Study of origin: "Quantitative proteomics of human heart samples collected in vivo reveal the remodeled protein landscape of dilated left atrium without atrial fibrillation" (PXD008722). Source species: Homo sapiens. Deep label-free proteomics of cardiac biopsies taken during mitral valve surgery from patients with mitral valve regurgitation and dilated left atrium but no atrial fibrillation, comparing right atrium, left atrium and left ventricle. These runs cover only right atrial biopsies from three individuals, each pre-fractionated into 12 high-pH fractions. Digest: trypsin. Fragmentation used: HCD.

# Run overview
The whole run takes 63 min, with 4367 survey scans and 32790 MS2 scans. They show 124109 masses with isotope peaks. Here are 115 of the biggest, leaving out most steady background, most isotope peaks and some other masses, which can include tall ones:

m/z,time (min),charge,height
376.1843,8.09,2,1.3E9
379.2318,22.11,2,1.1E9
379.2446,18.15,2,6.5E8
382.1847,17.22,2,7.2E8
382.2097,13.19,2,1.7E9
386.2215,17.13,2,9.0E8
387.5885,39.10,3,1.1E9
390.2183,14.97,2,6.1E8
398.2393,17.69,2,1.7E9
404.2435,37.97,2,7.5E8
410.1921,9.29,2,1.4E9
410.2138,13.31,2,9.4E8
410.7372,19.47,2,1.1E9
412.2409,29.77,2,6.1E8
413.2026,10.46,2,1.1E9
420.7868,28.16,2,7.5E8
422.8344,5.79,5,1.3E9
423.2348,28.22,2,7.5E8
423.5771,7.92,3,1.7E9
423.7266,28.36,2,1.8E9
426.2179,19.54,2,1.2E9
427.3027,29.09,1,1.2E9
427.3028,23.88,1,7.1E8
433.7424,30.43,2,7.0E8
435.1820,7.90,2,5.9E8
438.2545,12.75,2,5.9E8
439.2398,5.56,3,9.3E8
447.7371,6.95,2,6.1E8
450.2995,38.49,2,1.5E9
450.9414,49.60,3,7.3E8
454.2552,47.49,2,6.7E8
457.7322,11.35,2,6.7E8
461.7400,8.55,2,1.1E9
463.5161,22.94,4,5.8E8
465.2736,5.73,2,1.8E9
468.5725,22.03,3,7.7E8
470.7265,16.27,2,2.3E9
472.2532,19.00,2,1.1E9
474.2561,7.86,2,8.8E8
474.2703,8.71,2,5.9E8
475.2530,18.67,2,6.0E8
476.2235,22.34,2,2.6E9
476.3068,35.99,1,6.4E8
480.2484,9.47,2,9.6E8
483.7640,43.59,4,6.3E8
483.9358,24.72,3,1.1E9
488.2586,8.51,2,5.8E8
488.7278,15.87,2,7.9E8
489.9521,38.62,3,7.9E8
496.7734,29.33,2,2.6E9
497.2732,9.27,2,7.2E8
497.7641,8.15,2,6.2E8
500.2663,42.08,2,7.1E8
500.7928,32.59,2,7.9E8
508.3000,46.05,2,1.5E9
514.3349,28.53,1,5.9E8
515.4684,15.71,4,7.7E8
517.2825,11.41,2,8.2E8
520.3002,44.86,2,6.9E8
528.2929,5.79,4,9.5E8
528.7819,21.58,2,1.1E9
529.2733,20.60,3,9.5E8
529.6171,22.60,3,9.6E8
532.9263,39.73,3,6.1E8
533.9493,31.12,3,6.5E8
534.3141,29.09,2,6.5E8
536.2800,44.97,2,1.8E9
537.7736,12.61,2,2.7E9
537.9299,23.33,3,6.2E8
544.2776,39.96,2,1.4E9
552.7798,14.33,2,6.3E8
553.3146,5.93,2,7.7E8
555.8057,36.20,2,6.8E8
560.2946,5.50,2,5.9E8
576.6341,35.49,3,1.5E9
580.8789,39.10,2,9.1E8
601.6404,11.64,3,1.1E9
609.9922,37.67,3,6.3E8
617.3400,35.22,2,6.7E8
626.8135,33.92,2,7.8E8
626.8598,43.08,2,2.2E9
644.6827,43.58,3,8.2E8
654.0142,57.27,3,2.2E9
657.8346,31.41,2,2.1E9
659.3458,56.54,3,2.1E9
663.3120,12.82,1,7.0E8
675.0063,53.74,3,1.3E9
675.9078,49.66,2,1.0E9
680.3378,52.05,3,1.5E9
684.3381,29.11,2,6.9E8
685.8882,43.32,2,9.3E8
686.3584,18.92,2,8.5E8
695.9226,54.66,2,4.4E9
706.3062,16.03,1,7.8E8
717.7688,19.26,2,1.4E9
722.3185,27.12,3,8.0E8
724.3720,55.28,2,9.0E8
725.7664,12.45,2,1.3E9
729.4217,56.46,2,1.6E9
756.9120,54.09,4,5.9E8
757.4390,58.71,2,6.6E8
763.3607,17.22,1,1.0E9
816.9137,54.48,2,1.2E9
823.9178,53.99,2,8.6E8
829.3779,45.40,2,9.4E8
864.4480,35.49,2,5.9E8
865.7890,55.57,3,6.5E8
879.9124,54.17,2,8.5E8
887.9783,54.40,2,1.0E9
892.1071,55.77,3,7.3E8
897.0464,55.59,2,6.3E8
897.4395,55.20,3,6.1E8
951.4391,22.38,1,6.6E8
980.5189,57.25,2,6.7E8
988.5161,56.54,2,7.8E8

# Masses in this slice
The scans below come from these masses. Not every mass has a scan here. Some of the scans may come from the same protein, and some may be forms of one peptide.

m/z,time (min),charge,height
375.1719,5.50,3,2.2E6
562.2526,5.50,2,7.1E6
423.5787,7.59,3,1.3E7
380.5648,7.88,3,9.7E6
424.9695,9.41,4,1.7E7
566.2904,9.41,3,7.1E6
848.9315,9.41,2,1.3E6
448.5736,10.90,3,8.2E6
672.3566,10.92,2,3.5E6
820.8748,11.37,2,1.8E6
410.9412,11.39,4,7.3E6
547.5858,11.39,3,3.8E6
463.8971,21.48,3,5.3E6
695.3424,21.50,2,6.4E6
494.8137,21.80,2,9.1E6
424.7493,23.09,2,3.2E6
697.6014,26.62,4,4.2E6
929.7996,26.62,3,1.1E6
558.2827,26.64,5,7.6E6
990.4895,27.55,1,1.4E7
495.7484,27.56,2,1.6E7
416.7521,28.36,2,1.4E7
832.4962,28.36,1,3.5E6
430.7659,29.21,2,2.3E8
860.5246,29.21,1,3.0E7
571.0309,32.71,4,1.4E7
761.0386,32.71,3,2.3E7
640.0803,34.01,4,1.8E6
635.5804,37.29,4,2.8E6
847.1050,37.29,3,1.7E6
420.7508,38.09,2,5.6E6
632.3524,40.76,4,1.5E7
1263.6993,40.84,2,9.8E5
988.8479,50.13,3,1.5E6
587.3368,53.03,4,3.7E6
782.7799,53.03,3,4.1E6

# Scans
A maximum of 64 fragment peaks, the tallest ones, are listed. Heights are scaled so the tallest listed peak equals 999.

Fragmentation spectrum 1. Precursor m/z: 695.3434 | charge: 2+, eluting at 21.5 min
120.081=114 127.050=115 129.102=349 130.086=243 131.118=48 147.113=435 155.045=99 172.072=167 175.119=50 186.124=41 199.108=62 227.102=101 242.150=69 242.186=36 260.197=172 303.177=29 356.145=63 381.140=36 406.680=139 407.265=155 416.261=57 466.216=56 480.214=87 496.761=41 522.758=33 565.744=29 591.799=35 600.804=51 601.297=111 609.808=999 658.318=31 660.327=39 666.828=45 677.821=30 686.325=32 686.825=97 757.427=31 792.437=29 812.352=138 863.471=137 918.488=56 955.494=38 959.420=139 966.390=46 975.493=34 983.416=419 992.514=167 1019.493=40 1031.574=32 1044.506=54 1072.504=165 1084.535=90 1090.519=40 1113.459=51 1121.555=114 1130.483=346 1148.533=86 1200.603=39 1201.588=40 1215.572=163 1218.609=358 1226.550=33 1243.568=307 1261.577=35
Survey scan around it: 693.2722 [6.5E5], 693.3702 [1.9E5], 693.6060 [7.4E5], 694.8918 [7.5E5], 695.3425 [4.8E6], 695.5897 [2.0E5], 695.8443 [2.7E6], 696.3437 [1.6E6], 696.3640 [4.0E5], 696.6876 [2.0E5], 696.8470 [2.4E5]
Peak identities:
y(1) +K: 147.113
y(2) +L: 260.197
y(3) +F: 407.265
y(6) +RND: 792.437
y(7) +A: 863.471
y(8) +E: 992.514
y(8)++: 496.761
y(9) +E: 1121.555
y(10) +P: 1218.609
y(10)++: 609.808
y(11)++ +N: 666.828
b(2) +GN: 172.072
b(9): 983.416
b(10) +F: 1130.483
b(10)++: 565.744
b(11) +L: 1243.568
y(1)-H2O: 129.102
y(1)-NH3: 130.086
y(2)-H2O: 242.186
y(8)-NH3: 975.493
y(10)-H2O: 1200.603
y(10)-NH3: 1201.588
y(10)-H2O++: 600.804
y(10)-NH3++: 601.297
y(11)-NH3++: 658.318
b(2)-NH3: 155.045
b(4)-NH3: 381.140
b(9)-NH3: 966.390
b(10)-NH3: 1113.459
b(11)-NH3: 1226.550
a(11): 1215.572
p-NH3++: 686.825
int PE-CO: 199.108
int PE: 227.102
int PEE: 356.145
F immonium: 120.081
Proposed peptide: GNPEEARNDFLK
Est. probability: 0.99
Lower-ranked matches: none

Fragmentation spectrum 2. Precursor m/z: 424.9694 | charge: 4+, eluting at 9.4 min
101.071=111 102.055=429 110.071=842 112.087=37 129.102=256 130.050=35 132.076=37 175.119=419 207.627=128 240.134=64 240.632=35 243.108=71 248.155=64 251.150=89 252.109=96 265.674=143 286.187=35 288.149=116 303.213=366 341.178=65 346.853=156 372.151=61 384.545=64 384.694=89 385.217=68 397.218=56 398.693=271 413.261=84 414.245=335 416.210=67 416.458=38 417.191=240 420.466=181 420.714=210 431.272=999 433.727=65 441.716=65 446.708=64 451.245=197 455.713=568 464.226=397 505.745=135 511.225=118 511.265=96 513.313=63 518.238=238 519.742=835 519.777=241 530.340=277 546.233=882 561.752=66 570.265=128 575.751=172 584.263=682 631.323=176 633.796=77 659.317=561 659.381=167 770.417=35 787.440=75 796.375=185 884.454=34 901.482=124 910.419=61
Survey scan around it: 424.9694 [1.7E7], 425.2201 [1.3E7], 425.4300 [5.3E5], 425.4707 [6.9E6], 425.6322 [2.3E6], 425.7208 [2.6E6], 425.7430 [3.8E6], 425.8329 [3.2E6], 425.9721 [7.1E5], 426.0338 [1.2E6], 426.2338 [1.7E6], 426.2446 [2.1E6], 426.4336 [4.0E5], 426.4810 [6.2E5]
Peak identities:
y(1) +R: 175.119
y(2) +K: 303.213
y(3) +Q: 431.272
y(4) +V: 530.340
y(4)++: 265.674
y(5) +E: 659.381
y(6) +Q: 787.440
y(7) +N: 901.482
y(7)++: 451.245
y(8)++ +H: 519.777
y(8)+++: 346.853
y(9)+++ +L: 384.545
b(2) +RM: 288.149
b(3) +E: 417.191
b(4) +E: 546.233
b(5) +L: 659.317
b(6) +H: 796.375
b(6)++: 398.693
b(7) +N: 910.419
b(7)++: 455.713
b(8)++ +Q: 519.742
b(9)++ +E: 584.263
b(10)++ +V: 633.796
y(2)-NH3: 286.187
y(3)-H2O: 413.261
y(3)-NH3: 414.245
y(3)-NH3++: 207.627
y(4)-NH3: 513.313
y(6)-NH3: 770.417
y(6)-H2O++: 385.217
y(7)-NH3: 884.454
y(8)-NH3++: 511.265
b(7)-H2O++: 446.708
b(8)-NH3++: 511.225
b(9)-NH3++: 575.751
a(4): 518.238
a(5): 631.323
p-H2O++++: 420.466
p-NH3++++: 420.714
int NQ: 243.108
int LH: 251.150
int HN: 252.109
int NQE: 372.151
Q immonium: 101.071
E immonium: 102.055
H immonium: 110.071
R-NH3 immonium: 112.087
Proposed peptide: RMEELHNQEVQKR
Est. probability: 0.99
Lower-ranked matches: none

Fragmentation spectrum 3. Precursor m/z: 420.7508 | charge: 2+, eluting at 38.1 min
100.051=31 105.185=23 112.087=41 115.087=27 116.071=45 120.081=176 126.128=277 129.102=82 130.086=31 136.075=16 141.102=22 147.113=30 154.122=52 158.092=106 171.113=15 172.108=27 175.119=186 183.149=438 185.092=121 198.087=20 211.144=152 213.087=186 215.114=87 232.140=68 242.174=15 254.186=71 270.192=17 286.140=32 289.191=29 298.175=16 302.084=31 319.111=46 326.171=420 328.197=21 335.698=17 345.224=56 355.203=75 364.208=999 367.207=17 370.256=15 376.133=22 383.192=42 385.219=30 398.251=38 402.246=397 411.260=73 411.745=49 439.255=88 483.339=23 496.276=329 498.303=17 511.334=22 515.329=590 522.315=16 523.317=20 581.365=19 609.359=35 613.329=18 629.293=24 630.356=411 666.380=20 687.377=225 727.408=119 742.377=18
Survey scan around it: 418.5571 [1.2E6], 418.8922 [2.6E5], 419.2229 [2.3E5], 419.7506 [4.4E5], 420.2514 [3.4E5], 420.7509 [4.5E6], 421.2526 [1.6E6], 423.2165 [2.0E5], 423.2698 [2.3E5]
Peak identities:
y(1) +R: 175.119
y(2) +G: 232.140
y(3) +I: 345.224
y(7): 727.408
y(7)++: 364.208
b(3) +LDG: 286.140
b(5) +LP: 496.276
b(6) +I: 609.359
b(7) +G: 666.380
y(1)-NH3: 158.092
y(2)-NH3: 215.114
y(3)-NH3: 328.197
y(7)-H2O++: 355.203
a(6): 581.365
p-H2O++: 411.745
int DGLP: 383.192
R-NH3 immonium: 112.087
Proposed peptide: LDGLPIGR
Est. probability: 0.30
Lower-ranked matches: LPSPTVAR [0.10]; something else [0.60]
More than one peptide fits the precursor and some of the fragments.

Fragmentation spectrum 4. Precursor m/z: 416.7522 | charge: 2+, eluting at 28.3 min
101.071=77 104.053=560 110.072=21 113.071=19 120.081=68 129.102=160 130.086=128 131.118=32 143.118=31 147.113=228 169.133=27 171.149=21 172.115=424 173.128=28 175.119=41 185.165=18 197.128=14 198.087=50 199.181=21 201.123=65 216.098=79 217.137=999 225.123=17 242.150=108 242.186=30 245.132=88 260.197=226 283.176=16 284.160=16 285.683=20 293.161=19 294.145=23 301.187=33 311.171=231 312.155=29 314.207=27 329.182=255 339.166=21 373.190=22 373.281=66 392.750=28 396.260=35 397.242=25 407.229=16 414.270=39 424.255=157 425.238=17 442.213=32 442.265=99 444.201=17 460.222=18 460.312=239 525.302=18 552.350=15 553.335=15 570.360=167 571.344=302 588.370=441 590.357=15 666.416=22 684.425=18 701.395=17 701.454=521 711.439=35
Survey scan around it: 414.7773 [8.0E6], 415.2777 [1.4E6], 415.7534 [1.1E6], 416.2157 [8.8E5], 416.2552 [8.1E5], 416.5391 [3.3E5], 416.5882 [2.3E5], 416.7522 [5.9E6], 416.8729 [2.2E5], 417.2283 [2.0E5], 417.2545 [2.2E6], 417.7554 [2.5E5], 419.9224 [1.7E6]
Peak identities:
y(1) +K: 147.113
y(2) +I: 260.197
y(3) +I: 373.281
y(4) +S: 460.312
y(5) +Q: 588.370
y(6) +L: 701.454
b(2) +ML: 245.132
b(3) +Q: 373.190
b(4) +S: 460.222
y(1)-H2O: 129.102
y(1)-NH3: 130.086
y(2)-H2O: 242.186
y(5)-H2O: 570.360
y(5)-NH3: 571.344
y(5)-H2O++: 285.683
y(6)-NH3: 684.425
b(4)-H2O: 442.213
a(2): 217.137
int SI-CO: 173.128
int QS-H2O: 198.087
int SI: 201.123
int QS: 216.098
int LQ: 242.150
int LQS-H2O: 311.171
int SII: 314.207
int LQS: 329.182
int LQSI: 442.265
Q immonium: 101.071
M immonium: 104.053
Proposed peptide: MLQSIIK
Est. probability: 0.95
Lower-ranked matches: none

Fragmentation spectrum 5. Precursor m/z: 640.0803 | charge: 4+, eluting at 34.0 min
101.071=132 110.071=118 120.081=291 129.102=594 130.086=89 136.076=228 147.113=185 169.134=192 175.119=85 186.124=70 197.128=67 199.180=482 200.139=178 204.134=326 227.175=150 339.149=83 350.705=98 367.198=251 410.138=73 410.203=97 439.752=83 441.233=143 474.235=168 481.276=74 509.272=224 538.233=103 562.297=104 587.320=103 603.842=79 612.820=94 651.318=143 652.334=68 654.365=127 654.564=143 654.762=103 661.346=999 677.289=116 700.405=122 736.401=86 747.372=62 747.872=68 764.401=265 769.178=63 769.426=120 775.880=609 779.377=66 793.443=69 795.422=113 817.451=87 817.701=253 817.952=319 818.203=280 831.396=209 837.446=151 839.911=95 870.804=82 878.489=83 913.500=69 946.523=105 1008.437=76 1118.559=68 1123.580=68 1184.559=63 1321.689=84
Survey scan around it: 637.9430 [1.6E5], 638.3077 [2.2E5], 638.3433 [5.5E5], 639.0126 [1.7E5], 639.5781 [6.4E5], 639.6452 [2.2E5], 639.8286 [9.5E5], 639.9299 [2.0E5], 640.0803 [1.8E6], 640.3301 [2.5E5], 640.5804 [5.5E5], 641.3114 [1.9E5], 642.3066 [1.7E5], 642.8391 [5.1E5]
Peak identities:
y(1) +K: 147.113
y(2) +G: 204.134
y(3) +Y: 367.198
y(12): 1123.580
y(12)++: 562.297
y(13)++ +T: 612.820
y(14) +P: 1321.689
y(14)++: 661.346
y(14)+++: 441.233
y(16)++ +GD: 747.372
y(17)++ +G: 775.880
y(18)++ +Q: 839.911
b(2) +II: 227.175
b(6): 764.401
y(1)-H2O: 129.102
y(1)-NH3: 130.086
y(2)-H2O: 186.124
y(18)-NH3++: 831.396
b(3)-H2O++: 169.134
b(6)-CH4SO: 700.405
a(2): 199.180
a(6): 736.401
int DFM(+15.99): 410.138
int KDFM(+15.99): 538.233
Q immonium: 101.071
F immonium: 120.081
Y immonium: 136.076
y(16)++ isotope: 747.872
Proposed peptide: IIKDFM(+15.99)IQGGDPTGTGRGGASIYGK selected as M+2
Est. probability: 0.90
Lower-ranked matches: none

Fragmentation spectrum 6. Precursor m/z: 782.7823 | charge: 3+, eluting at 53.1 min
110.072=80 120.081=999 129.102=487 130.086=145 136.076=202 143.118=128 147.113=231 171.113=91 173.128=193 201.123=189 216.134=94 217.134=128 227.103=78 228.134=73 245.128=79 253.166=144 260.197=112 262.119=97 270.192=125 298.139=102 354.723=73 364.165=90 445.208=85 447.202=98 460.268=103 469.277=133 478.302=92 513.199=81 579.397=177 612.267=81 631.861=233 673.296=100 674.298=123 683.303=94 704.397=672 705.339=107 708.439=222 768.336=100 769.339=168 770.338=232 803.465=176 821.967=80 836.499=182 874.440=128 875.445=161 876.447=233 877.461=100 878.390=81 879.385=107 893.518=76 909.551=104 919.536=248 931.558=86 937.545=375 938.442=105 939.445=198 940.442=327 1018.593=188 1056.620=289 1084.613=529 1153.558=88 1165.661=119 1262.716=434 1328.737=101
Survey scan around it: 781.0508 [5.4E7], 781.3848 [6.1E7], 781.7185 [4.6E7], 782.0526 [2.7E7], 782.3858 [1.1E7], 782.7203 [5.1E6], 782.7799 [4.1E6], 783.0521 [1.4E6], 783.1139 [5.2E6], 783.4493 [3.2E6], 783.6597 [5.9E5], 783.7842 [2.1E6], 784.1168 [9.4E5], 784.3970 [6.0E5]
Peak identities:
y(1) +K: 147.113
y(2) +L: 260.197
y(4) +AF: 478.302
y(6) +PE: 704.397
y(7) +V: 803.465
y(8) +K: 931.558
y(9) +S: 1018.593
y(10) +F: 1165.661
y(11) +P: 1262.716
y(11)++: 631.861
b(2) +IR: 270.192
b(5) +PVI: 579.397
b(6) +E: 708.439
b(6)++: 354.723
b(7) +Q: 836.499
b(8) +T: 937.545
b(8)++: 469.277
b(9) +F: 1084.613
b(11) +PF: 1328.737
b(14)++ +SKV: 821.967
y(1)-H2O: 129.102
y(1)-NH3: 130.086
b(2)-NH3: 253.166
b(8)-H2O: 919.536
b(8)-H2O++: 460.268
a(8): 909.551
a(9): 1056.620
int SK: 216.134
int FP-CO: 217.134
int PE: 227.103
int FP: 245.128
int PEA: 298.139
int PEAF: 445.208
F immonium: 120.081
Proposed peptide: IRPVIEQTFPFSKVPEAFLK
Est. probability: 0.99
Lower-ranked matches: none

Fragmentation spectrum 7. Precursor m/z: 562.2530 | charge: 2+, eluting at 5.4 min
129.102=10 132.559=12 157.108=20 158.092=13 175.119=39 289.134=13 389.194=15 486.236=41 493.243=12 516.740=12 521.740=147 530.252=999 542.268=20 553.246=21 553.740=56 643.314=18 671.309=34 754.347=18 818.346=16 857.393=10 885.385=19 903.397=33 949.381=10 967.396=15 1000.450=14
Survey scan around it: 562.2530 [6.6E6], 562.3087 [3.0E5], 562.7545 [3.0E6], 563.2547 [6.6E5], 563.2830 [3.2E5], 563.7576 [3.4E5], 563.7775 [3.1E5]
Peak identities:
y(1) +R: 175.119
y(7): 967.396
b(4): 542.268
b(5) +E: 671.309
b(6) +M(+15.99): 818.346
b(7) +M: 949.381
y(1)-H2O: 157.108
y(1)-NH3: 158.092
y(2)-NH3: 289.134
y(3)-CH4SO: 389.194
y(7)-CH4SO: 903.397
b(6)-CH4SO: 754.347
b(7)-CH4SO: 885.385
a(5): 643.314
p-CH4SO++: 530.252
p-H2O++: 553.246
p-NH3++: 553.740
Proposed peptide: RQQEEM(+15.99)MR
Est. probability: 0.90
Lower-ranked matches: none

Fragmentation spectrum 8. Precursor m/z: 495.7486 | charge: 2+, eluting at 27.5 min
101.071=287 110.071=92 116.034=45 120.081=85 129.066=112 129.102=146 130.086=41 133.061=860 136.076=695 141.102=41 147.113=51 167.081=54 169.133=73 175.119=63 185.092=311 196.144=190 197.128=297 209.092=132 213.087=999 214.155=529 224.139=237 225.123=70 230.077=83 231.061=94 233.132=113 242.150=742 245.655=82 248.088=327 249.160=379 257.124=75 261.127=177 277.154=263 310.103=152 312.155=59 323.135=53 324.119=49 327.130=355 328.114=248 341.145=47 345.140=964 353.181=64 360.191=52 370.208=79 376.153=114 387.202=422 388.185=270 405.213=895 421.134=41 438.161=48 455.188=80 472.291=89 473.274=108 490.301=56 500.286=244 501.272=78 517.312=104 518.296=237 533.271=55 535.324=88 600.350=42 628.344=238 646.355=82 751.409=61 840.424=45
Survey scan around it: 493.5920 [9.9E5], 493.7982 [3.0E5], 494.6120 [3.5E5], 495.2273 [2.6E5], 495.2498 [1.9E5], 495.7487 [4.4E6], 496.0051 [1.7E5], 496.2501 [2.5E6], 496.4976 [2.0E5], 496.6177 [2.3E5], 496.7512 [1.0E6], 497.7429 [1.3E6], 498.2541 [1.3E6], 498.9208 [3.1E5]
Peak identities:
y(1) +N: 133.061
y(2) +D: 248.088
y(3) +P: 345.140
b(2) +QI: 242.150
b(3) +Y: 405.213
b(4) +I: 518.296
b(5) +Q: 646.355
y(1)-NH3: 116.034
y(2)-H2O: 230.077
y(2)-NH3: 231.061
y(3)-H2O: 327.130
y(3)-NH3: 328.114
y(4)-H2O: 455.188
b(2)-H2O: 224.139
b(2)-NH3: 225.123
b(3)-H2O: 387.202
b(3)-NH3: 388.185
b(4)-H2O: 500.286
b(4)-NH3: 501.272
b(5)-H2O: 628.344
b(7)-H2O: 840.424
a(1): 101.071
a(2): 214.155
a(4): 490.301
int PD-CO: 185.092
int PD: 213.087
int IY-CO: 249.160
int IY: 277.154
int QPD: 341.145
Y immonium: 136.076
Proposed peptide: QIYIQPDN
Est. probability: 0.99
Lower-ranked matches: none

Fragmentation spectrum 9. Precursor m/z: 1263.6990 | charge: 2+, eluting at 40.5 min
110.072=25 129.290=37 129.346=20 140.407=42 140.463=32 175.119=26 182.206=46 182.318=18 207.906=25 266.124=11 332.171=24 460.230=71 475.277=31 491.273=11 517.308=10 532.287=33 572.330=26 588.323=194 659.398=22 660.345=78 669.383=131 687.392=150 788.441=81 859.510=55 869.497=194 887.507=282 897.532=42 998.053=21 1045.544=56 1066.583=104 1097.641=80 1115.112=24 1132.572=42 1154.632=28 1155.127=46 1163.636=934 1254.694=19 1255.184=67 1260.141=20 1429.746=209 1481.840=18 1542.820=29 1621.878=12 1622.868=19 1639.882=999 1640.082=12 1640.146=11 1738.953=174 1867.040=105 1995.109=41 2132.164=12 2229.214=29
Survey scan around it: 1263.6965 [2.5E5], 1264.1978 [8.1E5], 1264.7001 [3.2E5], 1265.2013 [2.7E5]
Peak identities:
y(1) +R: 175.119
y(5): 517.308
y(10): 1045.544
y(11) +S: 1132.572
y(14) +PSL: 1429.746
y(15) +L: 1542.820
y(16) +P: 1639.882
y(17) +V: 1738.953
y(18) +K: 1867.040
y(19) +Q: 1995.109
y(19)++: 998.053
y(20) +H: 2132.164
y(20)++: 1066.583
y(21) +P: 2229.214
y(21)++: 1115.112
y(22)++ +P: 1163.636
b(5): 532.287
b(6) +Q: 660.345
b(7) +K: 788.441
b(8) +V: 887.507
b(10) +PL: 1097.641
b(14): 1481.840
y(16)-H2O: 1621.878
y(16)-NH3: 1622.868
y(22)-H2O++: 1154.632
y(22)-NH3++: 1155.127
b(8)-H2O: 869.497
a(8): 859.510
p-H2O++: 1254.694
p-NH3++: 1255.184
int HQ: 266.124
int PPH: 332.171
int PPHQ: 460.230
int PHQK: 491.273
int PPHQK: 588.323
int PPHQKV: 687.392
H immonium: 110.072
Proposed peptide: SLPPHQKVPLPSLSPTMQAGTIAR
Est. probability: 0.99
Lower-ranked matches: none

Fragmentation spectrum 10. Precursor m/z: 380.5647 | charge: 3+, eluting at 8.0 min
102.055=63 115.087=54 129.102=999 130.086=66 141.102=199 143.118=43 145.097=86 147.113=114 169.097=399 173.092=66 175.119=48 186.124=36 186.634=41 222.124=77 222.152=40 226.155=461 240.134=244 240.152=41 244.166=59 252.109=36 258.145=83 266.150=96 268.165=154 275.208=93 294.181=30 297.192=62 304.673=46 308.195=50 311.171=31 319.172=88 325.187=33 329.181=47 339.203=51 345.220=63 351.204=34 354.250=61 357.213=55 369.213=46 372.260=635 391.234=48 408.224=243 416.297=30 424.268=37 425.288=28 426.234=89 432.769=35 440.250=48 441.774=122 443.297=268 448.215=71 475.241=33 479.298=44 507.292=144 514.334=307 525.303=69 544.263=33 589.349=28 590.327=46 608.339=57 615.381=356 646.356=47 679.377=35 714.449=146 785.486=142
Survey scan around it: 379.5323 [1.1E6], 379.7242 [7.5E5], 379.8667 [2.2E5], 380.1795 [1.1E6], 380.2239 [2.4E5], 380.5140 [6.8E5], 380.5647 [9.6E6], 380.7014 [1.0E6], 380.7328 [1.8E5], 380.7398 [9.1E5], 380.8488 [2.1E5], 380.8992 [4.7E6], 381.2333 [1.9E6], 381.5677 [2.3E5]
Peak identities:
y(1) +K: 147.113
y(2) +K: 275.208
y(3) +P: 372.260
y(3)++: 186.634
y(4) +A: 443.297
y(4)++: 222.152
y(5) +A: 514.334
y(6) +T: 615.381
y(6)++: 308.195
y(7) +V: 714.449
y(8) +A: 785.486
y(9)++ +P: 441.774
b(2) +EK: 258.145
b(4) +PA: 426.234
b(5) +V: 525.303
y(1)-H2O: 129.102
y(1)-NH3: 130.086
y(3)-H2O: 354.250
y(4)-H2O: 425.288
y(9)-H2O++: 432.769
b(2)-H2O: 240.134
b(3)-H2O++: 169.097
b(4)-H2O: 408.224
b(5)-H2O: 507.292
b(6)-H2O: 608.339
b(6)-H2O++: 304.673
b(7)-H2O: 679.377
a(1): 102.055
int TA-CO: 145.097
int TA: 173.092
int KP: 226.155
int PAV: 268.165
int KPA: 297.192
int PAVT: 369.213
int PAVTA: 440.250
Proposed peptide: EKPAVTAAPKK
Est. probability: 0.99
Lower-ranked matches: none

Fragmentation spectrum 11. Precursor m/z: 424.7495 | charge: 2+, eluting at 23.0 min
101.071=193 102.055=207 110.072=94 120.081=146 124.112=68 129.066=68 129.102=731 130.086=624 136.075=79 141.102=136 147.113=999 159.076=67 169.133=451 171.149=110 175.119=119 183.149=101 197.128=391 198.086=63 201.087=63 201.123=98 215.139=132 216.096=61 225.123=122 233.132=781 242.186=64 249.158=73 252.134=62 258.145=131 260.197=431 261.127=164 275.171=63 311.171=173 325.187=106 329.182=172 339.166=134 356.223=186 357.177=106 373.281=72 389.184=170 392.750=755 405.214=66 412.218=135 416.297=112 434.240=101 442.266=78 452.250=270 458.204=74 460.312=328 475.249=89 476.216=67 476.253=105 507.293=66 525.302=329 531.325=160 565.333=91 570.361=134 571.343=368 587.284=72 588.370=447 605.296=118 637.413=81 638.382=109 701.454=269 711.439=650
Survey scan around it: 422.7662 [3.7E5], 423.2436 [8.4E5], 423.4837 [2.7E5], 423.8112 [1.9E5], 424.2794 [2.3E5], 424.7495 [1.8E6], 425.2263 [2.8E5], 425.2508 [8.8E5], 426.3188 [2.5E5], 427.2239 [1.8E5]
Against scan 4, this peptide measures about 15.99 Da heavier. Recurring here: scan 4's y(1), y(2), y(3), y(4), y(5) and y(6). Moved by the same mass: that scan's b(2) to 261.127, b(3) to 389.184, b(4) to 476.216.
Peak identities:
y(1) +K: 147.113
y(2) +I: 260.197
y(3) +I: 373.281
y(4) +S: 460.312
y(5) +Q: 588.370
y(6) +L: 701.454
b(2) +M(+15.99)L: 261.127
b(3) +Q: 389.184
b(4) +S: 476.216
y(1)-H2O: 129.102
y(1)-NH3: 130.086
y(2)-H2O: 242.186
y(5)-H2O: 570.361
y(5)-NH3: 571.343
b(2)-CH4SO: 197.128
b(3)-CH4SO: 325.187
b(4)-CH4SO: 412.218
b(4)-H2O: 458.204
b(5)-CH4SO: 525.302
b(6)-CH4SO: 638.382
a(2): 233.132
p-CH4SO++: 392.750
int LQS-H2O: 311.171
int LQS: 329.182
int LQSI: 442.266
Q immonium: 101.071
Proposed peptide: M(+15.99)LQSIIK
Est. probability: 0.95
Lower-ranked matches: none

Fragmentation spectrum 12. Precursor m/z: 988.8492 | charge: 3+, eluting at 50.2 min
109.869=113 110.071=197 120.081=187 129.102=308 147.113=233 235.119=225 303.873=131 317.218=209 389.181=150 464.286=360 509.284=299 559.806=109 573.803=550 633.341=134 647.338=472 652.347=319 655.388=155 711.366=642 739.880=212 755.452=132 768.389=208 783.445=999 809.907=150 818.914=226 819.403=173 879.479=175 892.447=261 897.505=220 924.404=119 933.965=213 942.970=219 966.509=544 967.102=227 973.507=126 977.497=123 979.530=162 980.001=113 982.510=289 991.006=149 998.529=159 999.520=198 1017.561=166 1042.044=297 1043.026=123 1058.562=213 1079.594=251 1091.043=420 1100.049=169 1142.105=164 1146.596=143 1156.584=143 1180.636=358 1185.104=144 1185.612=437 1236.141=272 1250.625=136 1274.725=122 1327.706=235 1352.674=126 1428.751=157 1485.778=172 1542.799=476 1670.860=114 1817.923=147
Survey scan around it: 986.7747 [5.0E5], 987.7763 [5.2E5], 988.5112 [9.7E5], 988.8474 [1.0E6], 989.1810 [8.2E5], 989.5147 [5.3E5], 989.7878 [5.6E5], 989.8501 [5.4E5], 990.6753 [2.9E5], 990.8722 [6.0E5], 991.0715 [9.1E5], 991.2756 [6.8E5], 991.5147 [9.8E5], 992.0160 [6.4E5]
Peak identities:
y(1) +K: 147.113
y(3) +GI: 317.218
y(4) +F: 464.286
y(6) +GM: 652.347
y(8) +NL: 879.479
y(9) +S: 966.509
y(10) +I: 1079.594
y(11) +T: 1180.636
y(12) +F: 1327.706
y(13) +T: 1428.751
y(14) +G: 1485.778
y(15) +G: 1542.799
y(16) +Q: 1670.860
y(17) +F: 1817.923
y(20)++ +PHE: 1091.043
b(6): 655.388
b(7) +Q: 783.445
b(9) +PH: 1017.561
b(9)++: 509.284
b(10) +E: 1146.596
b(10)++: 573.803
b(11)++ +F: 647.338
b(12)++ +Q: 711.366
b(13)++ +G: 739.880
b(14)++ +G: 768.389
b(15)++ +T: 818.914
b(16)++ +F: 892.447
b(17)++ +T: 942.970
b(18)++ +I: 999.520
b(19)++ +S: 1043.026
b(20)++ +N: 1100.049
b(21)++ +L: 1156.584
b(22)++ +G: 1185.104
b(23)++ +M: 1250.625
b(25)++ +FG: 1352.674
y(1)-H2O: 129.102
b(15)-H2O++: 809.907
b(17)-H2O++: 933.965
b(18)-NH3++: 991.006
a(7): 755.452
p-H2O+++: 982.510
int PH: 235.119
H immonium: 110.071
F immonium: 120.081
b(22)++ isotope: 1185.612
Proposed peptide: AREGKLQPHEFQGGTFTISNLGMFGIK selected as M+1
Est. probability: 0.99
Lower-ranked matches: none

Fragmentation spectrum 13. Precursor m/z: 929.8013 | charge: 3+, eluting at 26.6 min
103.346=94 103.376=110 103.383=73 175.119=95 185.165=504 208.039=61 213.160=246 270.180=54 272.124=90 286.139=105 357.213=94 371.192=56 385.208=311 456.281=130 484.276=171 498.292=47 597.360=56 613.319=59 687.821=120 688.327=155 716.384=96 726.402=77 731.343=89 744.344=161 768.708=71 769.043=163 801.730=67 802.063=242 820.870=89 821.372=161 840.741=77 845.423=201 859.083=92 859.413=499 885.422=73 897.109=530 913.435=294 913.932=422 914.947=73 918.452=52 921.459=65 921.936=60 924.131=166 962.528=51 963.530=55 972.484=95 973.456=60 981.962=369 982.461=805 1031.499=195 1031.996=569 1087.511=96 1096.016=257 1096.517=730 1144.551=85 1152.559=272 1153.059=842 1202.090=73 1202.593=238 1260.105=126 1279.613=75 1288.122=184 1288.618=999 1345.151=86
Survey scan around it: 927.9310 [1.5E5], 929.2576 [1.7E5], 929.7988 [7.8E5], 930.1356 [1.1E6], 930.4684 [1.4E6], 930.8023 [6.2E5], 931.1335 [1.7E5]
Peak identities:
y(1) +R: 175.119
y(6): 716.384
y(7) +E: 845.423
y(11)++: 687.821
y(13)++ +HE: 820.870
y(15)++ +GK: 913.435
y(16)++ +H: 981.962
y(17)++ +V: 1031.499
y(18)++ +E: 1096.016
y(19)++ +I: 1152.559
y(20)++ +V: 1202.090
y(22)++ +GD: 1288.122
y(22)+++: 859.083
b(2) +VL: 213.160
b(3) +G: 270.180
b(4) +D: 385.208
b(5) +V: 484.276
b(6) +I: 597.360
b(7) +E: 726.402
b(9) +VH: 962.528
y(16)-NH3++: 973.456
y(18)-NH3++: 1087.511
y(22)-NH3++: 1279.613
b(19)-NH3++: 1096.517
a(2): 185.165
a(4): 357.213
a(5): 456.281
int GDV: 272.124
int LGD: 286.139
y(11)++ isotope: 688.327
y(13)++ isotope: 821.372
y(15)++ isotope: 913.932
b(9) isotope: 963.530
y(16)++ isotope: 982.461
Proposed peptide: VLGDVIEVHGKHEERQ(+0.98)DEHGFISR
Est. probability: 0.90
Lower-ranked matches: none

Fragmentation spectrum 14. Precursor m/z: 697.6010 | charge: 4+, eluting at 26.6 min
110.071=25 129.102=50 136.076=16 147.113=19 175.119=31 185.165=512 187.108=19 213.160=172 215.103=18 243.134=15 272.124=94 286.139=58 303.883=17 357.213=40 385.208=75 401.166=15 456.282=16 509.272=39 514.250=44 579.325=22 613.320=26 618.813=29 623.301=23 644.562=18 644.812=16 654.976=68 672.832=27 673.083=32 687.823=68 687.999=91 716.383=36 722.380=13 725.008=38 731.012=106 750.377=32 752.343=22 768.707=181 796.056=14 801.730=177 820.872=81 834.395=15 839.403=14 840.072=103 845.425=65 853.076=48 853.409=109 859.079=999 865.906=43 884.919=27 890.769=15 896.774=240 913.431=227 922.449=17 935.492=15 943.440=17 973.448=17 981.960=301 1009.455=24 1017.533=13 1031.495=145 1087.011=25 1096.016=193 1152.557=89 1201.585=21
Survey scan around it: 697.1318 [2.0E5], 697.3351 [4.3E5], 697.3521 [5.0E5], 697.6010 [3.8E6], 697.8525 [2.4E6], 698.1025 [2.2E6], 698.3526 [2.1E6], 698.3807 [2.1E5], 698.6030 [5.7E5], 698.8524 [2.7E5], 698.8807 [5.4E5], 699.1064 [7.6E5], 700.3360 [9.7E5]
Same neutral mass as scan 13, in a different charge state and at about the same time. The peaks in common include that scan's y(11)++, y(13)++, y(15)++, y(16)++, y(17)++, y(18)++, y(19)++ and y(22)+++.
Peak identities:
y(1) +R: 175.119
y(5): 579.325
y(6) +H: 716.383
y(7) +E: 845.425
y(10)++ +RQ(+0.98)D: 623.301
y(11)++ +E: 687.823
y(12)++ +E: 752.343
y(13)++ +H: 820.872
y(14)++ +K: 884.919
y(15)++ +G: 913.431
y(16)++ +H: 981.960
y(16)+++: 654.976
y(17)++ +V: 1031.495
y(17)+++: 687.999
y(18)++ +E: 1096.016
y(18)+++: 731.012
y(19)++ +I: 1152.557
y(19)+++: 768.707
y(20)+++ +V: 801.730
y(21)+++ +D: 840.072
y(22)+++ +G: 859.079
y(22)++++: 644.562
y(23)+++ +L: 896.774
y(23)++++: 672.832
b(2) +VL: 213.160
b(4) +GD: 385.208
y(16)-NH3++: 973.448
y(18)-H2O++: 1087.011
a(2): 185.165
a(4): 357.213
int DV-CO: 187.108
int DV: 215.103
int IE: 243.134
int GDV: 272.124
int LGD: 286.139
H immonium: 110.071
y(22)++++ isotope: 644.812
y(23)++++ isotope: 673.083
Proposed peptide: VLGDVIEVHGKHEERQ(+0.98)DEHGFISR
Est. probability: 0.95
Lower-ranked matches: none

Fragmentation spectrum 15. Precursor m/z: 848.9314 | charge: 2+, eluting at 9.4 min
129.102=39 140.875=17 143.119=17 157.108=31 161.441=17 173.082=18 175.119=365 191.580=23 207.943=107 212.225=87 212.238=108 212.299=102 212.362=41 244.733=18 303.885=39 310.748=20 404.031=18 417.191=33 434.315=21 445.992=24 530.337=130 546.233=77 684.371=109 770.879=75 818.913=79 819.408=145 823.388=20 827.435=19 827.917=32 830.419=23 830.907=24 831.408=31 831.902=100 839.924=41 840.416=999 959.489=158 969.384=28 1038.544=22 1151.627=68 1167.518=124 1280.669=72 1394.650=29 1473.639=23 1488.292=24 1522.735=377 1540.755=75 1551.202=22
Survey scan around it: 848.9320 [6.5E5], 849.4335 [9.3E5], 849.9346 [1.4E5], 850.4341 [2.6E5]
The same neutral mass as scan 2, in a different charge state and at about the same time. The peaks in common include that scan's b(3), b(4), y(1) and y(4).
Peak identities:
y(1) +R: 175.119
y(4) +VQK: 530.337
y(8): 1038.544
y(9) +L: 1151.627
y(10) +E: 1280.669
y(12) +ME: 1540.755
y(12)++: 770.879
b(3) +RME: 417.191
b(4) +E: 546.233
b(9): 1167.518
b(11) +VQ: 1394.650
b(12) +K: 1522.735
y(1)-H2O: 157.108
p-H2O++: 839.924
p-NH3++: 840.416
Proposed peptide: RMEELHNQEVQKR
Est. probability: 0.99
Lower-ranked matches: none

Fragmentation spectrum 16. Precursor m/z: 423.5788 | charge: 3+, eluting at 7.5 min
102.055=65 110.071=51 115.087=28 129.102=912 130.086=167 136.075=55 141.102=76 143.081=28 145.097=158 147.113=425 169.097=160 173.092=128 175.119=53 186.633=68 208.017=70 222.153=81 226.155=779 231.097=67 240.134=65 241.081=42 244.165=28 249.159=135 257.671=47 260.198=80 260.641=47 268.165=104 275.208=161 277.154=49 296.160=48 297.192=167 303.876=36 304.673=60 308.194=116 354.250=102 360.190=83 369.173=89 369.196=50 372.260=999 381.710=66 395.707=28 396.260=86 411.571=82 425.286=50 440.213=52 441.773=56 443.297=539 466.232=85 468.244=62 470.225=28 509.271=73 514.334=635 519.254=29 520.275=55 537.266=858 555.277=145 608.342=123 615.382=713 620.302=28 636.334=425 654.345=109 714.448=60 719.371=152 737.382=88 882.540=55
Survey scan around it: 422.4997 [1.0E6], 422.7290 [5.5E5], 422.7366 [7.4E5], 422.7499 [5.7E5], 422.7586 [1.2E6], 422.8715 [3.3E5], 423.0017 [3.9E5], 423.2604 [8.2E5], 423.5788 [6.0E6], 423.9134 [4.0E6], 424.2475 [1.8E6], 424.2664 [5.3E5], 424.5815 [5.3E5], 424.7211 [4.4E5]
Relative to scan 10, the neutral mass is about 129.04 Da heavier. Shared peaks include that scan's y(3)++, y(4), y(4)++, y(5), y(6), y(6)++, y(7) and y(9)++. Moved by the same mass: scan 10's b(4) to 555.277 (b(5) here), b(5) to 654.345 (b(6) here).
Peak identities:
y(1) +K: 147.113
y(2) +K: 275.208
y(3) +P: 372.260
y(3)++: 186.633
y(4) +A: 443.297
y(4)++: 222.153
y(5) +A: 514.334
y(5)++: 257.671
y(6) +T: 615.382
y(6)++: 308.194
y(7) +V: 714.448
y(9) +PA: 882.540
y(9)++: 441.773
b(5): 555.277
b(6) +V: 654.345
y(1)-H2O: 129.102
y(1)-NH3: 130.086
y(3)-H2O: 354.250
y(4)-H2O: 425.286
y(5)-NH3++: 249.159
b(2)-H2O: 241.081
b(3)-H2O: 369.173
b(4)-H2O: 466.232
b(5)-H2O: 537.266
b(6)-H2O: 636.334
b(7)-H2O: 737.382
b(7)-H2O++: 369.196
a(1): 102.055
a(2): 231.097
int AA-CO: 115.087
int PA-CO: 141.102
int AA: 143.081
int TA-CO: 145.097
int PA: 169.097
int TA: 173.092
int KP: 226.155
int AAP: 240.134
int PAV: 268.165
int KPA: 297.192
int KPAV: 396.260
Proposed peptide: EEKPAVTAAPKK
Est. probability: 0.99
Lower-ranked matches: none

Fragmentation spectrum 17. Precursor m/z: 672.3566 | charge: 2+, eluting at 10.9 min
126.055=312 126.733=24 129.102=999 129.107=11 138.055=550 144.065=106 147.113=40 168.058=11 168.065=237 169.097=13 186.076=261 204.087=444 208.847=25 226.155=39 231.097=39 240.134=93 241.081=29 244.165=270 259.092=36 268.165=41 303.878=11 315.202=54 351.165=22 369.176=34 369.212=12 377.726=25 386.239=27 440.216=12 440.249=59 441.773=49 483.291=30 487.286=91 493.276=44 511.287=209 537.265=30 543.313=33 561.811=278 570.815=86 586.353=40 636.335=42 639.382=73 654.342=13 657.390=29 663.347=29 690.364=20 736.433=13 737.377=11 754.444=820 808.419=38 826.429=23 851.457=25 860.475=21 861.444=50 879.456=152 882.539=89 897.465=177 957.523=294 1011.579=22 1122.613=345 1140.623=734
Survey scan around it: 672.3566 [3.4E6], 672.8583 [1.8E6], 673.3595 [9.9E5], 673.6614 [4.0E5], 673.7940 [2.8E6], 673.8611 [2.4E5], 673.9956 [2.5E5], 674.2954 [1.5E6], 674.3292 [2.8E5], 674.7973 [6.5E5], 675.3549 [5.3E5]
Peak identities:
y(1) +K: 147.113
y(2) +P: 244.165
y(3) +A: 315.202
y(4) +A: 386.239
y(5) +T: 487.286
y(6) +V: 586.353
y(7) +A: 657.390
y(8) +P: 754.444
y(8)++: 377.726
y(9) +K: 882.539
y(9)++: 441.773
y(10) +E: 1011.579
b(2) +EE: 259.092
b(6): 654.342
b(8) +TA: 826.429
b(9) +A: 897.465
y(1)-H2O: 129.102
y(2)-H2O: 226.155
y(4)-NH3: 369.212
y(7)-H2O: 639.382
y(8)-H2O: 736.433
b(2)-H2O: 241.081
b(3)-H2O: 369.176
b(5)-H2O: 537.265
b(6)-H2O: 636.335
b(7)-H2O: 737.377
b(8)-H2O: 808.419
b(9)-H2O: 879.456
a(2): 231.097
oxonium HexNAc fragment: 138.055
oxonium HexNAc fragment: 144.065
oxonium HexNAc-2H2O: 168.065
oxonium HexNAc-H2O: 186.076
oxonium HexNAc: 204.087
Y0++: 570.815
Y0: 1140.623
int PA: 169.097
int AAP: 240.134
int PAV: 268.165
int PAVTA: 440.249
int PAVTAA: 511.287
Proposed peptide: EEKPAVT(+203.08)AAPK
Est. probability: 0.90
Lower-ranked matches: none

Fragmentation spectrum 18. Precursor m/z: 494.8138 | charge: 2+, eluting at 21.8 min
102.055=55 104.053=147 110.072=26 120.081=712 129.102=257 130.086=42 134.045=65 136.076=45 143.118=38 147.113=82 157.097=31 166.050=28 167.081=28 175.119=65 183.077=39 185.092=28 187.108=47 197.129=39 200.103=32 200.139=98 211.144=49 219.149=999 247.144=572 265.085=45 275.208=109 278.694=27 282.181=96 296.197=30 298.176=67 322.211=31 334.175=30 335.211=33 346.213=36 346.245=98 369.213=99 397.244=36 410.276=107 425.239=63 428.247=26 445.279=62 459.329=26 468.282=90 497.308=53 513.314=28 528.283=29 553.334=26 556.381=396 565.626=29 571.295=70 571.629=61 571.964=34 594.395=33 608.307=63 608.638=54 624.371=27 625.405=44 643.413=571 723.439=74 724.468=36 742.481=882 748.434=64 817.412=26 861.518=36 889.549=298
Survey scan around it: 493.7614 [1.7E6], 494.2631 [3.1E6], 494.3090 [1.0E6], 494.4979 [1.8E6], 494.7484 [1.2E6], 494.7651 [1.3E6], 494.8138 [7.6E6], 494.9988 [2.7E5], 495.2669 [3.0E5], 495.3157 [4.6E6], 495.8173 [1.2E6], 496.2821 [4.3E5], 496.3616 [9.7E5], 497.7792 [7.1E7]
Peak identities:
y(1) +K: 147.113
y(2) +K: 275.208
y(3) +A: 346.245
y(4) +L: 459.329
y(5) +P: 556.381
y(5)++: 278.694
y(6) +S: 643.413
y(6)++: 322.211
y(7) +V: 742.481
y(8) +F: 889.549
y(8)++: 445.279
b(2) +VF: 247.144
b(3) +V: 346.213
y(1)-H2O: 129.102
y(1)-NH3: 130.086
y(6)-H2O: 625.405
y(7)-H2O: 724.468
a(2): 219.149
int SP-CO: 157.097
int SP-H2O: 167.081
int SP: 185.092
int VS: 187.108
int AK: 200.139
int PL: 211.144
int PLA: 282.181
int SPL: 298.176
int FVS: 334.175
int SPLA: 369.213
int VSPL: 397.244
int PLAK: 410.276
F immonium: 120.081
Proposed peptide: VFVSPLAKK
Est. probability: 0.99
Lower-ranked matches: none

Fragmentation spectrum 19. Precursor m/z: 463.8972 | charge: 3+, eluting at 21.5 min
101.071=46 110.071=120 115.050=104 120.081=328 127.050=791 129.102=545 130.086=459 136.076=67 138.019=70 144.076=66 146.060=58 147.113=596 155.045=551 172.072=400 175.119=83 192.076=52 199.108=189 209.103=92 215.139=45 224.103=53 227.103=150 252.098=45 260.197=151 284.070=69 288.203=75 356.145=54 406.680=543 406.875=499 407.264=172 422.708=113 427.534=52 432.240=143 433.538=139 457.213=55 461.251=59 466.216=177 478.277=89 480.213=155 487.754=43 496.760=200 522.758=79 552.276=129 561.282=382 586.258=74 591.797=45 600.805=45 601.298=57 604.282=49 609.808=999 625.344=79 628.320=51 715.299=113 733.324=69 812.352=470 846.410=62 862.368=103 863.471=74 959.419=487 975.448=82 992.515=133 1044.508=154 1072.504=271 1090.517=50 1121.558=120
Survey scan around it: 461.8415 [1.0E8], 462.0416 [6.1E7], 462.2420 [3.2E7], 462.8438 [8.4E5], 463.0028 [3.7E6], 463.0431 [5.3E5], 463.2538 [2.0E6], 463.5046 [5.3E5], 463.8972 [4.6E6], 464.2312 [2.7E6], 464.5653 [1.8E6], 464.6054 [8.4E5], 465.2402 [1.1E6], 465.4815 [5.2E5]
Same neutral mass as scan 1, in a different charge state and at about the same time. The peaks in common include that scan's y(1), y(2), y(3), y(7), y(8), y(8)++, y(9) and y(10)++.
Peak identities:
y(1) +K: 147.113
y(2) +L: 260.197
y(3) +F: 407.264
y(7): 863.471
y(7)++: 432.240
y(8) +E: 992.515
y(8)++: 496.760
y(9) +E: 1121.558
y(9)++: 561.282
y(10)++ +P: 609.808
y(10)+++: 406.875
b(2) +GN: 172.072
y(1)-H2O: 129.102
y(1)-NH3: 130.086
y(8)-H2O++: 487.754
y(9)-H2O++: 552.276
y(10)-H2O++: 600.805
y(10)-NH3++: 601.298
b(2)-NH3: 155.045
b(3)-NH3: 252.098
a(2): 144.076
int PE-CO: 199.108
int PE: 227.103
int PEE: 356.145
int ARND: 457.213
F immonium: 120.081
Proposed peptide: GNPEEARNDFLK
Est. probability: 0.99
Lower-ranked matches: none

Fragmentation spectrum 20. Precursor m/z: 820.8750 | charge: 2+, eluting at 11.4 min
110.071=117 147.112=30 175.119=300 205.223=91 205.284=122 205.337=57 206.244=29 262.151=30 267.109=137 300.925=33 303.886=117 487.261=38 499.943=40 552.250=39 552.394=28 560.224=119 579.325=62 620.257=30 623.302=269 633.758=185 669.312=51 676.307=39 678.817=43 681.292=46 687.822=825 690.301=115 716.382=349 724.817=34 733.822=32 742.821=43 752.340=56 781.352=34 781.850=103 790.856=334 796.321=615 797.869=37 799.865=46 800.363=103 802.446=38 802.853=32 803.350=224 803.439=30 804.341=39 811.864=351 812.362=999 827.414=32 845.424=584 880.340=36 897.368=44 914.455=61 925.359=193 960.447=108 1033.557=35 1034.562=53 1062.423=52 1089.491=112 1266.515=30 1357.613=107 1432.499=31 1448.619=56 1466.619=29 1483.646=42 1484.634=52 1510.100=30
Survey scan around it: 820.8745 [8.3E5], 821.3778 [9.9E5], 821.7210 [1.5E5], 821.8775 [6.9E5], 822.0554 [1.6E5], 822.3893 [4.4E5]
Against scan 14, this peptide measures about 1146.64 Da lighter. The peaks in common include that scan's y(1), y(5), y(6), y(7), y(10)++, y(11)++ and y(12)++.
Peak identities:
y(1) +R: 175.119
y(2) +S: 262.151
y(5) +GFI: 579.325
y(6) +H: 716.382
y(7) +E: 845.424
y(8) +D: 960.447
y(9) +Q(+0.98): 1089.491
y(10)++ +R: 623.302
y(11)++ +E: 687.822
y(12)++ +E: 752.340
b(2) +HE: 267.109
b(4) +ER: 552.250
b(5) +Q(+0.98): 681.292
b(6) +D: 796.321
b(7) +E: 925.359
b(8) +H: 1062.423
b(9)++ +G: 560.224
b(10) +F: 1266.515
b(10)++: 633.758
b(11)++ +I: 690.301
b(12) +S: 1466.619
b(12)++: 733.822
y(7)-H2O: 827.414
y(11)-NH3: 1357.613
y(11)-H2O++: 678.817
b(12)-H2O: 1448.619
b(12)-H2O++: 724.817
a(7): 897.368
p-H2O++: 811.864
p-NH3++: 812.362
H immonium: 110.071
Proposed peptide: HEERQ(+0.98)DEHGFISR
Est. probability: 0.99
Lower-ranked matches: none

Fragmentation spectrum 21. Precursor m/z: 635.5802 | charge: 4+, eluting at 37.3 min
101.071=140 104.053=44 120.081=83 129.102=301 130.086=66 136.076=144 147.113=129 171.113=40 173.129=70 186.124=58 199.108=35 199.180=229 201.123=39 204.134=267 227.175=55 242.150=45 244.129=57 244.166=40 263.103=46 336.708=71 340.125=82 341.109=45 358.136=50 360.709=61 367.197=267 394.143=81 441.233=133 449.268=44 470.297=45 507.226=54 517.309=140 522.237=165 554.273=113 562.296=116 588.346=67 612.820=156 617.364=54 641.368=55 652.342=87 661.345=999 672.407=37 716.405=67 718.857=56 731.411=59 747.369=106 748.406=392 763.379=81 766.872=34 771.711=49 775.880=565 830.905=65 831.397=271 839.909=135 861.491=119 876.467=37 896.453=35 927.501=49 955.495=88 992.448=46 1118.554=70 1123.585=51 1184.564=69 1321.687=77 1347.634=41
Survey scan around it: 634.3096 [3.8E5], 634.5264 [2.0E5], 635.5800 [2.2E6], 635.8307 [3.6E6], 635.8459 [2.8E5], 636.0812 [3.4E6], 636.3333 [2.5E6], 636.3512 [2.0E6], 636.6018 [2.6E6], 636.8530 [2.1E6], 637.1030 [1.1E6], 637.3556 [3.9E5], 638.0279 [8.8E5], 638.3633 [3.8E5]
Peak identities:
y(1) +K: 147.113
y(2) +G: 204.134
y(3) +Y: 367.197
y(12): 1123.585
y(12)++: 562.296
y(13)++ +T: 612.820
y(14) +P: 1321.687
y(14)++: 661.345
y(14)+++: 441.233
y(15)++ +D: 718.857
y(16)++ +G: 747.369
y(17)++ +G: 775.880
y(18)++ +Q: 839.909
y(19)++ +I: 896.453
y(23)+++: 771.711
b(2) +II: 227.175
b(4) +KD: 470.297
b(5) +F: 617.364
b(6) +M: 748.406
b(7) +I: 861.491
y(1)-H2O: 129.102
y(1)-NH3: 130.086
y(2)-H2O: 186.124
y(14)-H2O++: 652.342
y(17)-H2O++: 766.872
y(18)-H2O++: 830.905
y(18)-NH3++: 831.397
a(2): 199.180
int PT-CO: 171.113
int SI-CO: 173.129
int PT: 199.108
int SI: 201.123
int IQ: 242.150
int KD: 244.129
int DF: 263.103
int QGGD: 358.136
int DFM: 394.143
int DFMI: 507.226
int KDFM: 522.237
Q immonium: 101.071
M immonium: 104.053
F immonium: 120.081
Y immonium: 136.076
Proposed peptide: IIKDFMIQGGDPTGTGRGGASIYGK
Est. probability: 0.99
Lower-ranked matches: none

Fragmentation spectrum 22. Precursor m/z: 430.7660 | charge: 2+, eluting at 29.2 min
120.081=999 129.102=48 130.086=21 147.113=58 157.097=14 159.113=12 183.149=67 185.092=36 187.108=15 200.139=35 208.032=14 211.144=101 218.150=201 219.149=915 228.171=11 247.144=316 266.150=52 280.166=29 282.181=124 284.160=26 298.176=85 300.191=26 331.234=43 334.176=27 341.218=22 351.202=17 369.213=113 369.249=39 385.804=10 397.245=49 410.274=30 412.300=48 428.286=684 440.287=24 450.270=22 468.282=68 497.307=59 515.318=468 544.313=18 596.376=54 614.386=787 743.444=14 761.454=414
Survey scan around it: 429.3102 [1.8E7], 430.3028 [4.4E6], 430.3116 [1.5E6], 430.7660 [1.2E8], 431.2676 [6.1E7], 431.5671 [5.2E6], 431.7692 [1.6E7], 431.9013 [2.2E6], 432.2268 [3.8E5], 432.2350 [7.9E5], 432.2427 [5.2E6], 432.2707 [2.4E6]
Against scan 18, the neutral mass is about 128.10 Da lighter. The peaks in common include scan 18's b(2) and y(1). Shifted by that mass: that scan's y(3) to 218.150 (y(2) here), y(4) to 331.234 (y(3) here), y(5) to 428.286 (y(4) here), y(6) to 515.318 (y(5) here), y(7) to 614.386 (y(6) here).
Peak identities:
y(1) +K: 147.113
y(2) +A: 218.150
y(3) +L: 331.234
y(4) +P: 428.286
y(5) +S: 515.318
y(6) +V: 614.386
y(7) +F: 761.454
b(2) +VF: 247.144
y(1)-H2O: 129.102
y(1)-NH3: 130.086
y(2)-H2O: 200.139
y(4)-H2O: 410.274
y(5)-H2O: 497.307
y(6)-H2O: 596.376
y(7)-H2O: 743.444
a(2): 219.149
int SP-CO: 157.097
int VS-CO: 159.113
int PL-CO: 183.149
int SP: 185.092
int VS: 187.108
int PL: 211.144
int VSP-H2O: 266.150
int SPL-H2O: 280.166
int PLA: 282.181
int VSP: 284.160
int SPL: 298.176
int FVS: 334.176
int SPLA: 369.213
int VSPL: 397.245
F immonium: 120.081
Proposed peptide: VFVSPLAK
Est. probability: 0.99
Lower-ranked matches: none

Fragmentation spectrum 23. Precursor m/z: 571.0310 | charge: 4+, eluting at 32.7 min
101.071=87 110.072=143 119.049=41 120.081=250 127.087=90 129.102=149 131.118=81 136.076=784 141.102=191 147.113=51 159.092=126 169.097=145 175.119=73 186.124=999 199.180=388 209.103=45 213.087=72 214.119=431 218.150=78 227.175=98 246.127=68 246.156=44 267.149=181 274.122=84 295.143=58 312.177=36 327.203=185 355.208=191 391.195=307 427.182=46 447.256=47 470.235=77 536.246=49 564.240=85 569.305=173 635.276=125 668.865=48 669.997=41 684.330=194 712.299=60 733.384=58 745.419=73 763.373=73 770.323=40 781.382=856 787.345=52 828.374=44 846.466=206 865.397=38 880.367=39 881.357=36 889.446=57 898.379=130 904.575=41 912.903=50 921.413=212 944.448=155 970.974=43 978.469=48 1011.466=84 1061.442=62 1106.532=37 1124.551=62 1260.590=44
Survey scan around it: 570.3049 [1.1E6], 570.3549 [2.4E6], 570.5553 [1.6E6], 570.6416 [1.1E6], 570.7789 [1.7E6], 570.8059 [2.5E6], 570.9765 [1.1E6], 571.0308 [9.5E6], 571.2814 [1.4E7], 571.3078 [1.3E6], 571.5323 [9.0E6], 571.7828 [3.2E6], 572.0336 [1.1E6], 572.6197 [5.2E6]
Peak identities:
y(1) +K: 147.113
y(2) +A: 218.150
y(3) +H: 355.208
y(4) +N(+0.98): 470.235
y(5) +V: 569.305
y(6) +D: 684.330
y(7) +P: 781.382
y(7)++: 391.195
y(8) +Y: 944.448
y(11) +STQ: 1260.590
y(15)++: 828.374
y(16)++ +W: 921.413
b(2) +NV: 214.119
b(3) +I: 327.203
y(1)-H2O: 129.102
y(7)-H2O: 763.373
y(16)-NH3++: 912.903
a(2): 186.124
int II-CO: 199.180
int HA: 209.103
int PD: 213.087
int II: 227.175
int PDVN(+0.98): 427.182
int PDVN(+0.98)H: 564.240
int PDVN(+0.98)HA: 635.276
Q immonium: 101.071
H immonium: 110.072
Y immonium: 136.076
W immonium: 159.092
Proposed peptide: NVIIWGNHSSTQYPDVN(+0.98)HAK
Est. probability: 0.99
Lower-ranked matches: none

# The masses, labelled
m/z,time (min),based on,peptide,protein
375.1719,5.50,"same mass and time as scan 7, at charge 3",RQQEEM(+15.99)MR,NONO
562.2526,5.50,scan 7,RQQEEM(+15.99)MR,NONO
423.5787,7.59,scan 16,EEKPAVTAAPKK,CRYAB
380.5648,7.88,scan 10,EKPAVTAAPKK,CRYAB
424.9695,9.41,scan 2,RMEELHNQEVQKR,NONO
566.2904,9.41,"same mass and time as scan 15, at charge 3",RMEELHNQEVQKR,NONO
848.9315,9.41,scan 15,RMEELHNQEVQKR,NONO
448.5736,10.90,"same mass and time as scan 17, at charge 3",EEKPAVT(+203.08)AAPK,CRYAB
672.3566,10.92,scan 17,EEKPAVT(+203.08)AAPK,CRYAB
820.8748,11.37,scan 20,HEERQ(+0.98)DEHGFISR,CRYAB
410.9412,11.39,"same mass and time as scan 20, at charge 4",HEERQ(+0.98)DEHGFISR,CRYAB
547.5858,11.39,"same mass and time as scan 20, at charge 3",HEERQ(+0.98)DEHGFISR,CRYAB
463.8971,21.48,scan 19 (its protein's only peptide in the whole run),GNPEEARNDFLK,BDH2 (rests on one peptide)
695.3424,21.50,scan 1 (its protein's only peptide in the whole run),GNPEEARNDFLK,BDH2 (rests on one peptide)
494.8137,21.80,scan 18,VFVSPLAKK,DLAT
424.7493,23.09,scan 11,M(+15.99)LQSIIK,ATP5MJ (or a close relative)
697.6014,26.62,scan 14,VLGDVIEVHGKHEERQ(+0.98)DEHGFISR,CRYAB
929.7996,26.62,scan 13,VLGDVIEVHGKHEERQ(+0.98)DEHGFISR,CRYAB
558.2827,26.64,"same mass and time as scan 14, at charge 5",VLGDVIEVHGKHEERQ(+0.98)DEHGFISR,CRYAB
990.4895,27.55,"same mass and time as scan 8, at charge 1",QIYIQPDN,CAPZB
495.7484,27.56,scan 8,QIYIQPDN,CAPZB
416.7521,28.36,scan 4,MLQSIIK,ATP5MJ (or a close relative)
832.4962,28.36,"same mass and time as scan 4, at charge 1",MLQSIIK,ATP5MJ (or a close relative)
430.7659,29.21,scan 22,VFVSPLAK,DLAT
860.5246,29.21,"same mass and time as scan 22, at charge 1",VFVSPLAK,DLAT
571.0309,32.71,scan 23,NVIIWGNHSSTQYPDVN(+0.98)HAK,MDH1
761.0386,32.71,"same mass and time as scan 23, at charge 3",NVIIWGNHSSTQYPDVN(+0.98)HAK,MDH1
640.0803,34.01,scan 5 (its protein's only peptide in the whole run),IIKDFM(+15.99)IQGGDPTGTGRGGASIYGK selected as M+2,PPIL1 (rests on one peptide)
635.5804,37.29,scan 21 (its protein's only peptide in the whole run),IIKDFMIQGGDPTGTGRGGASIYGK,PPIL1 (rests on one peptide)
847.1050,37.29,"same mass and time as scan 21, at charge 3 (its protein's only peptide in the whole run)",IIKDFMIQGGDPTGTGRGGASIYGK,PPIL1 (rests on one peptide)
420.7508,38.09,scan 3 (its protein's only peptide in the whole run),LDGLPIGR (only a guess),"C2CD3, if the peptide is right (rests on one peptide)"
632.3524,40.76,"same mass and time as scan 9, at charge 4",SLPPHQKVPLPSLSPTMQAGTIAR,DLAT
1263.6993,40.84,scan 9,SLPPHQKVPLPSLSPTMQAGTIAR,DLAT
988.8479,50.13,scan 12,AREGKLQPHEFQGGTFTISNLGMFGIK selected as M+1,DLAT
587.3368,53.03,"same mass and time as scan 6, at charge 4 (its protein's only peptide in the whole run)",IRPVIEQTFPFSKVPEAFLK,RTN4IP1 (rests on one peptide)
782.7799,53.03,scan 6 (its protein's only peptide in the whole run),IRPVIEQTFPFSKVPEAFLK,RTN4IP1 (rests on one peptide)

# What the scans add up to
- Scans 2, 7 and 15: 2 peptides of Non-POU domain-containing octamer-binding protein (NONO, Q15233). These scans cover residues 325-337 and 357-364 of its 471 residues.
- Scans 9, 12, 18 and 22: 4 peptides of Dihydrolipoyllysine-residue acetyltransferase component of pyruvate dehydrogenase complex, mitochondrial (DLAT, P10515). These scans cover residues 87-110, 355-363 and 548-574 of its 647 residues.
- Scans 10, 13, 14, 16, 17 and 20: 5 peptides of Alpha-crystallin B chain (CRYAB, P02511). These scans cover residues 93-116 and 164-175 of its 175 residues.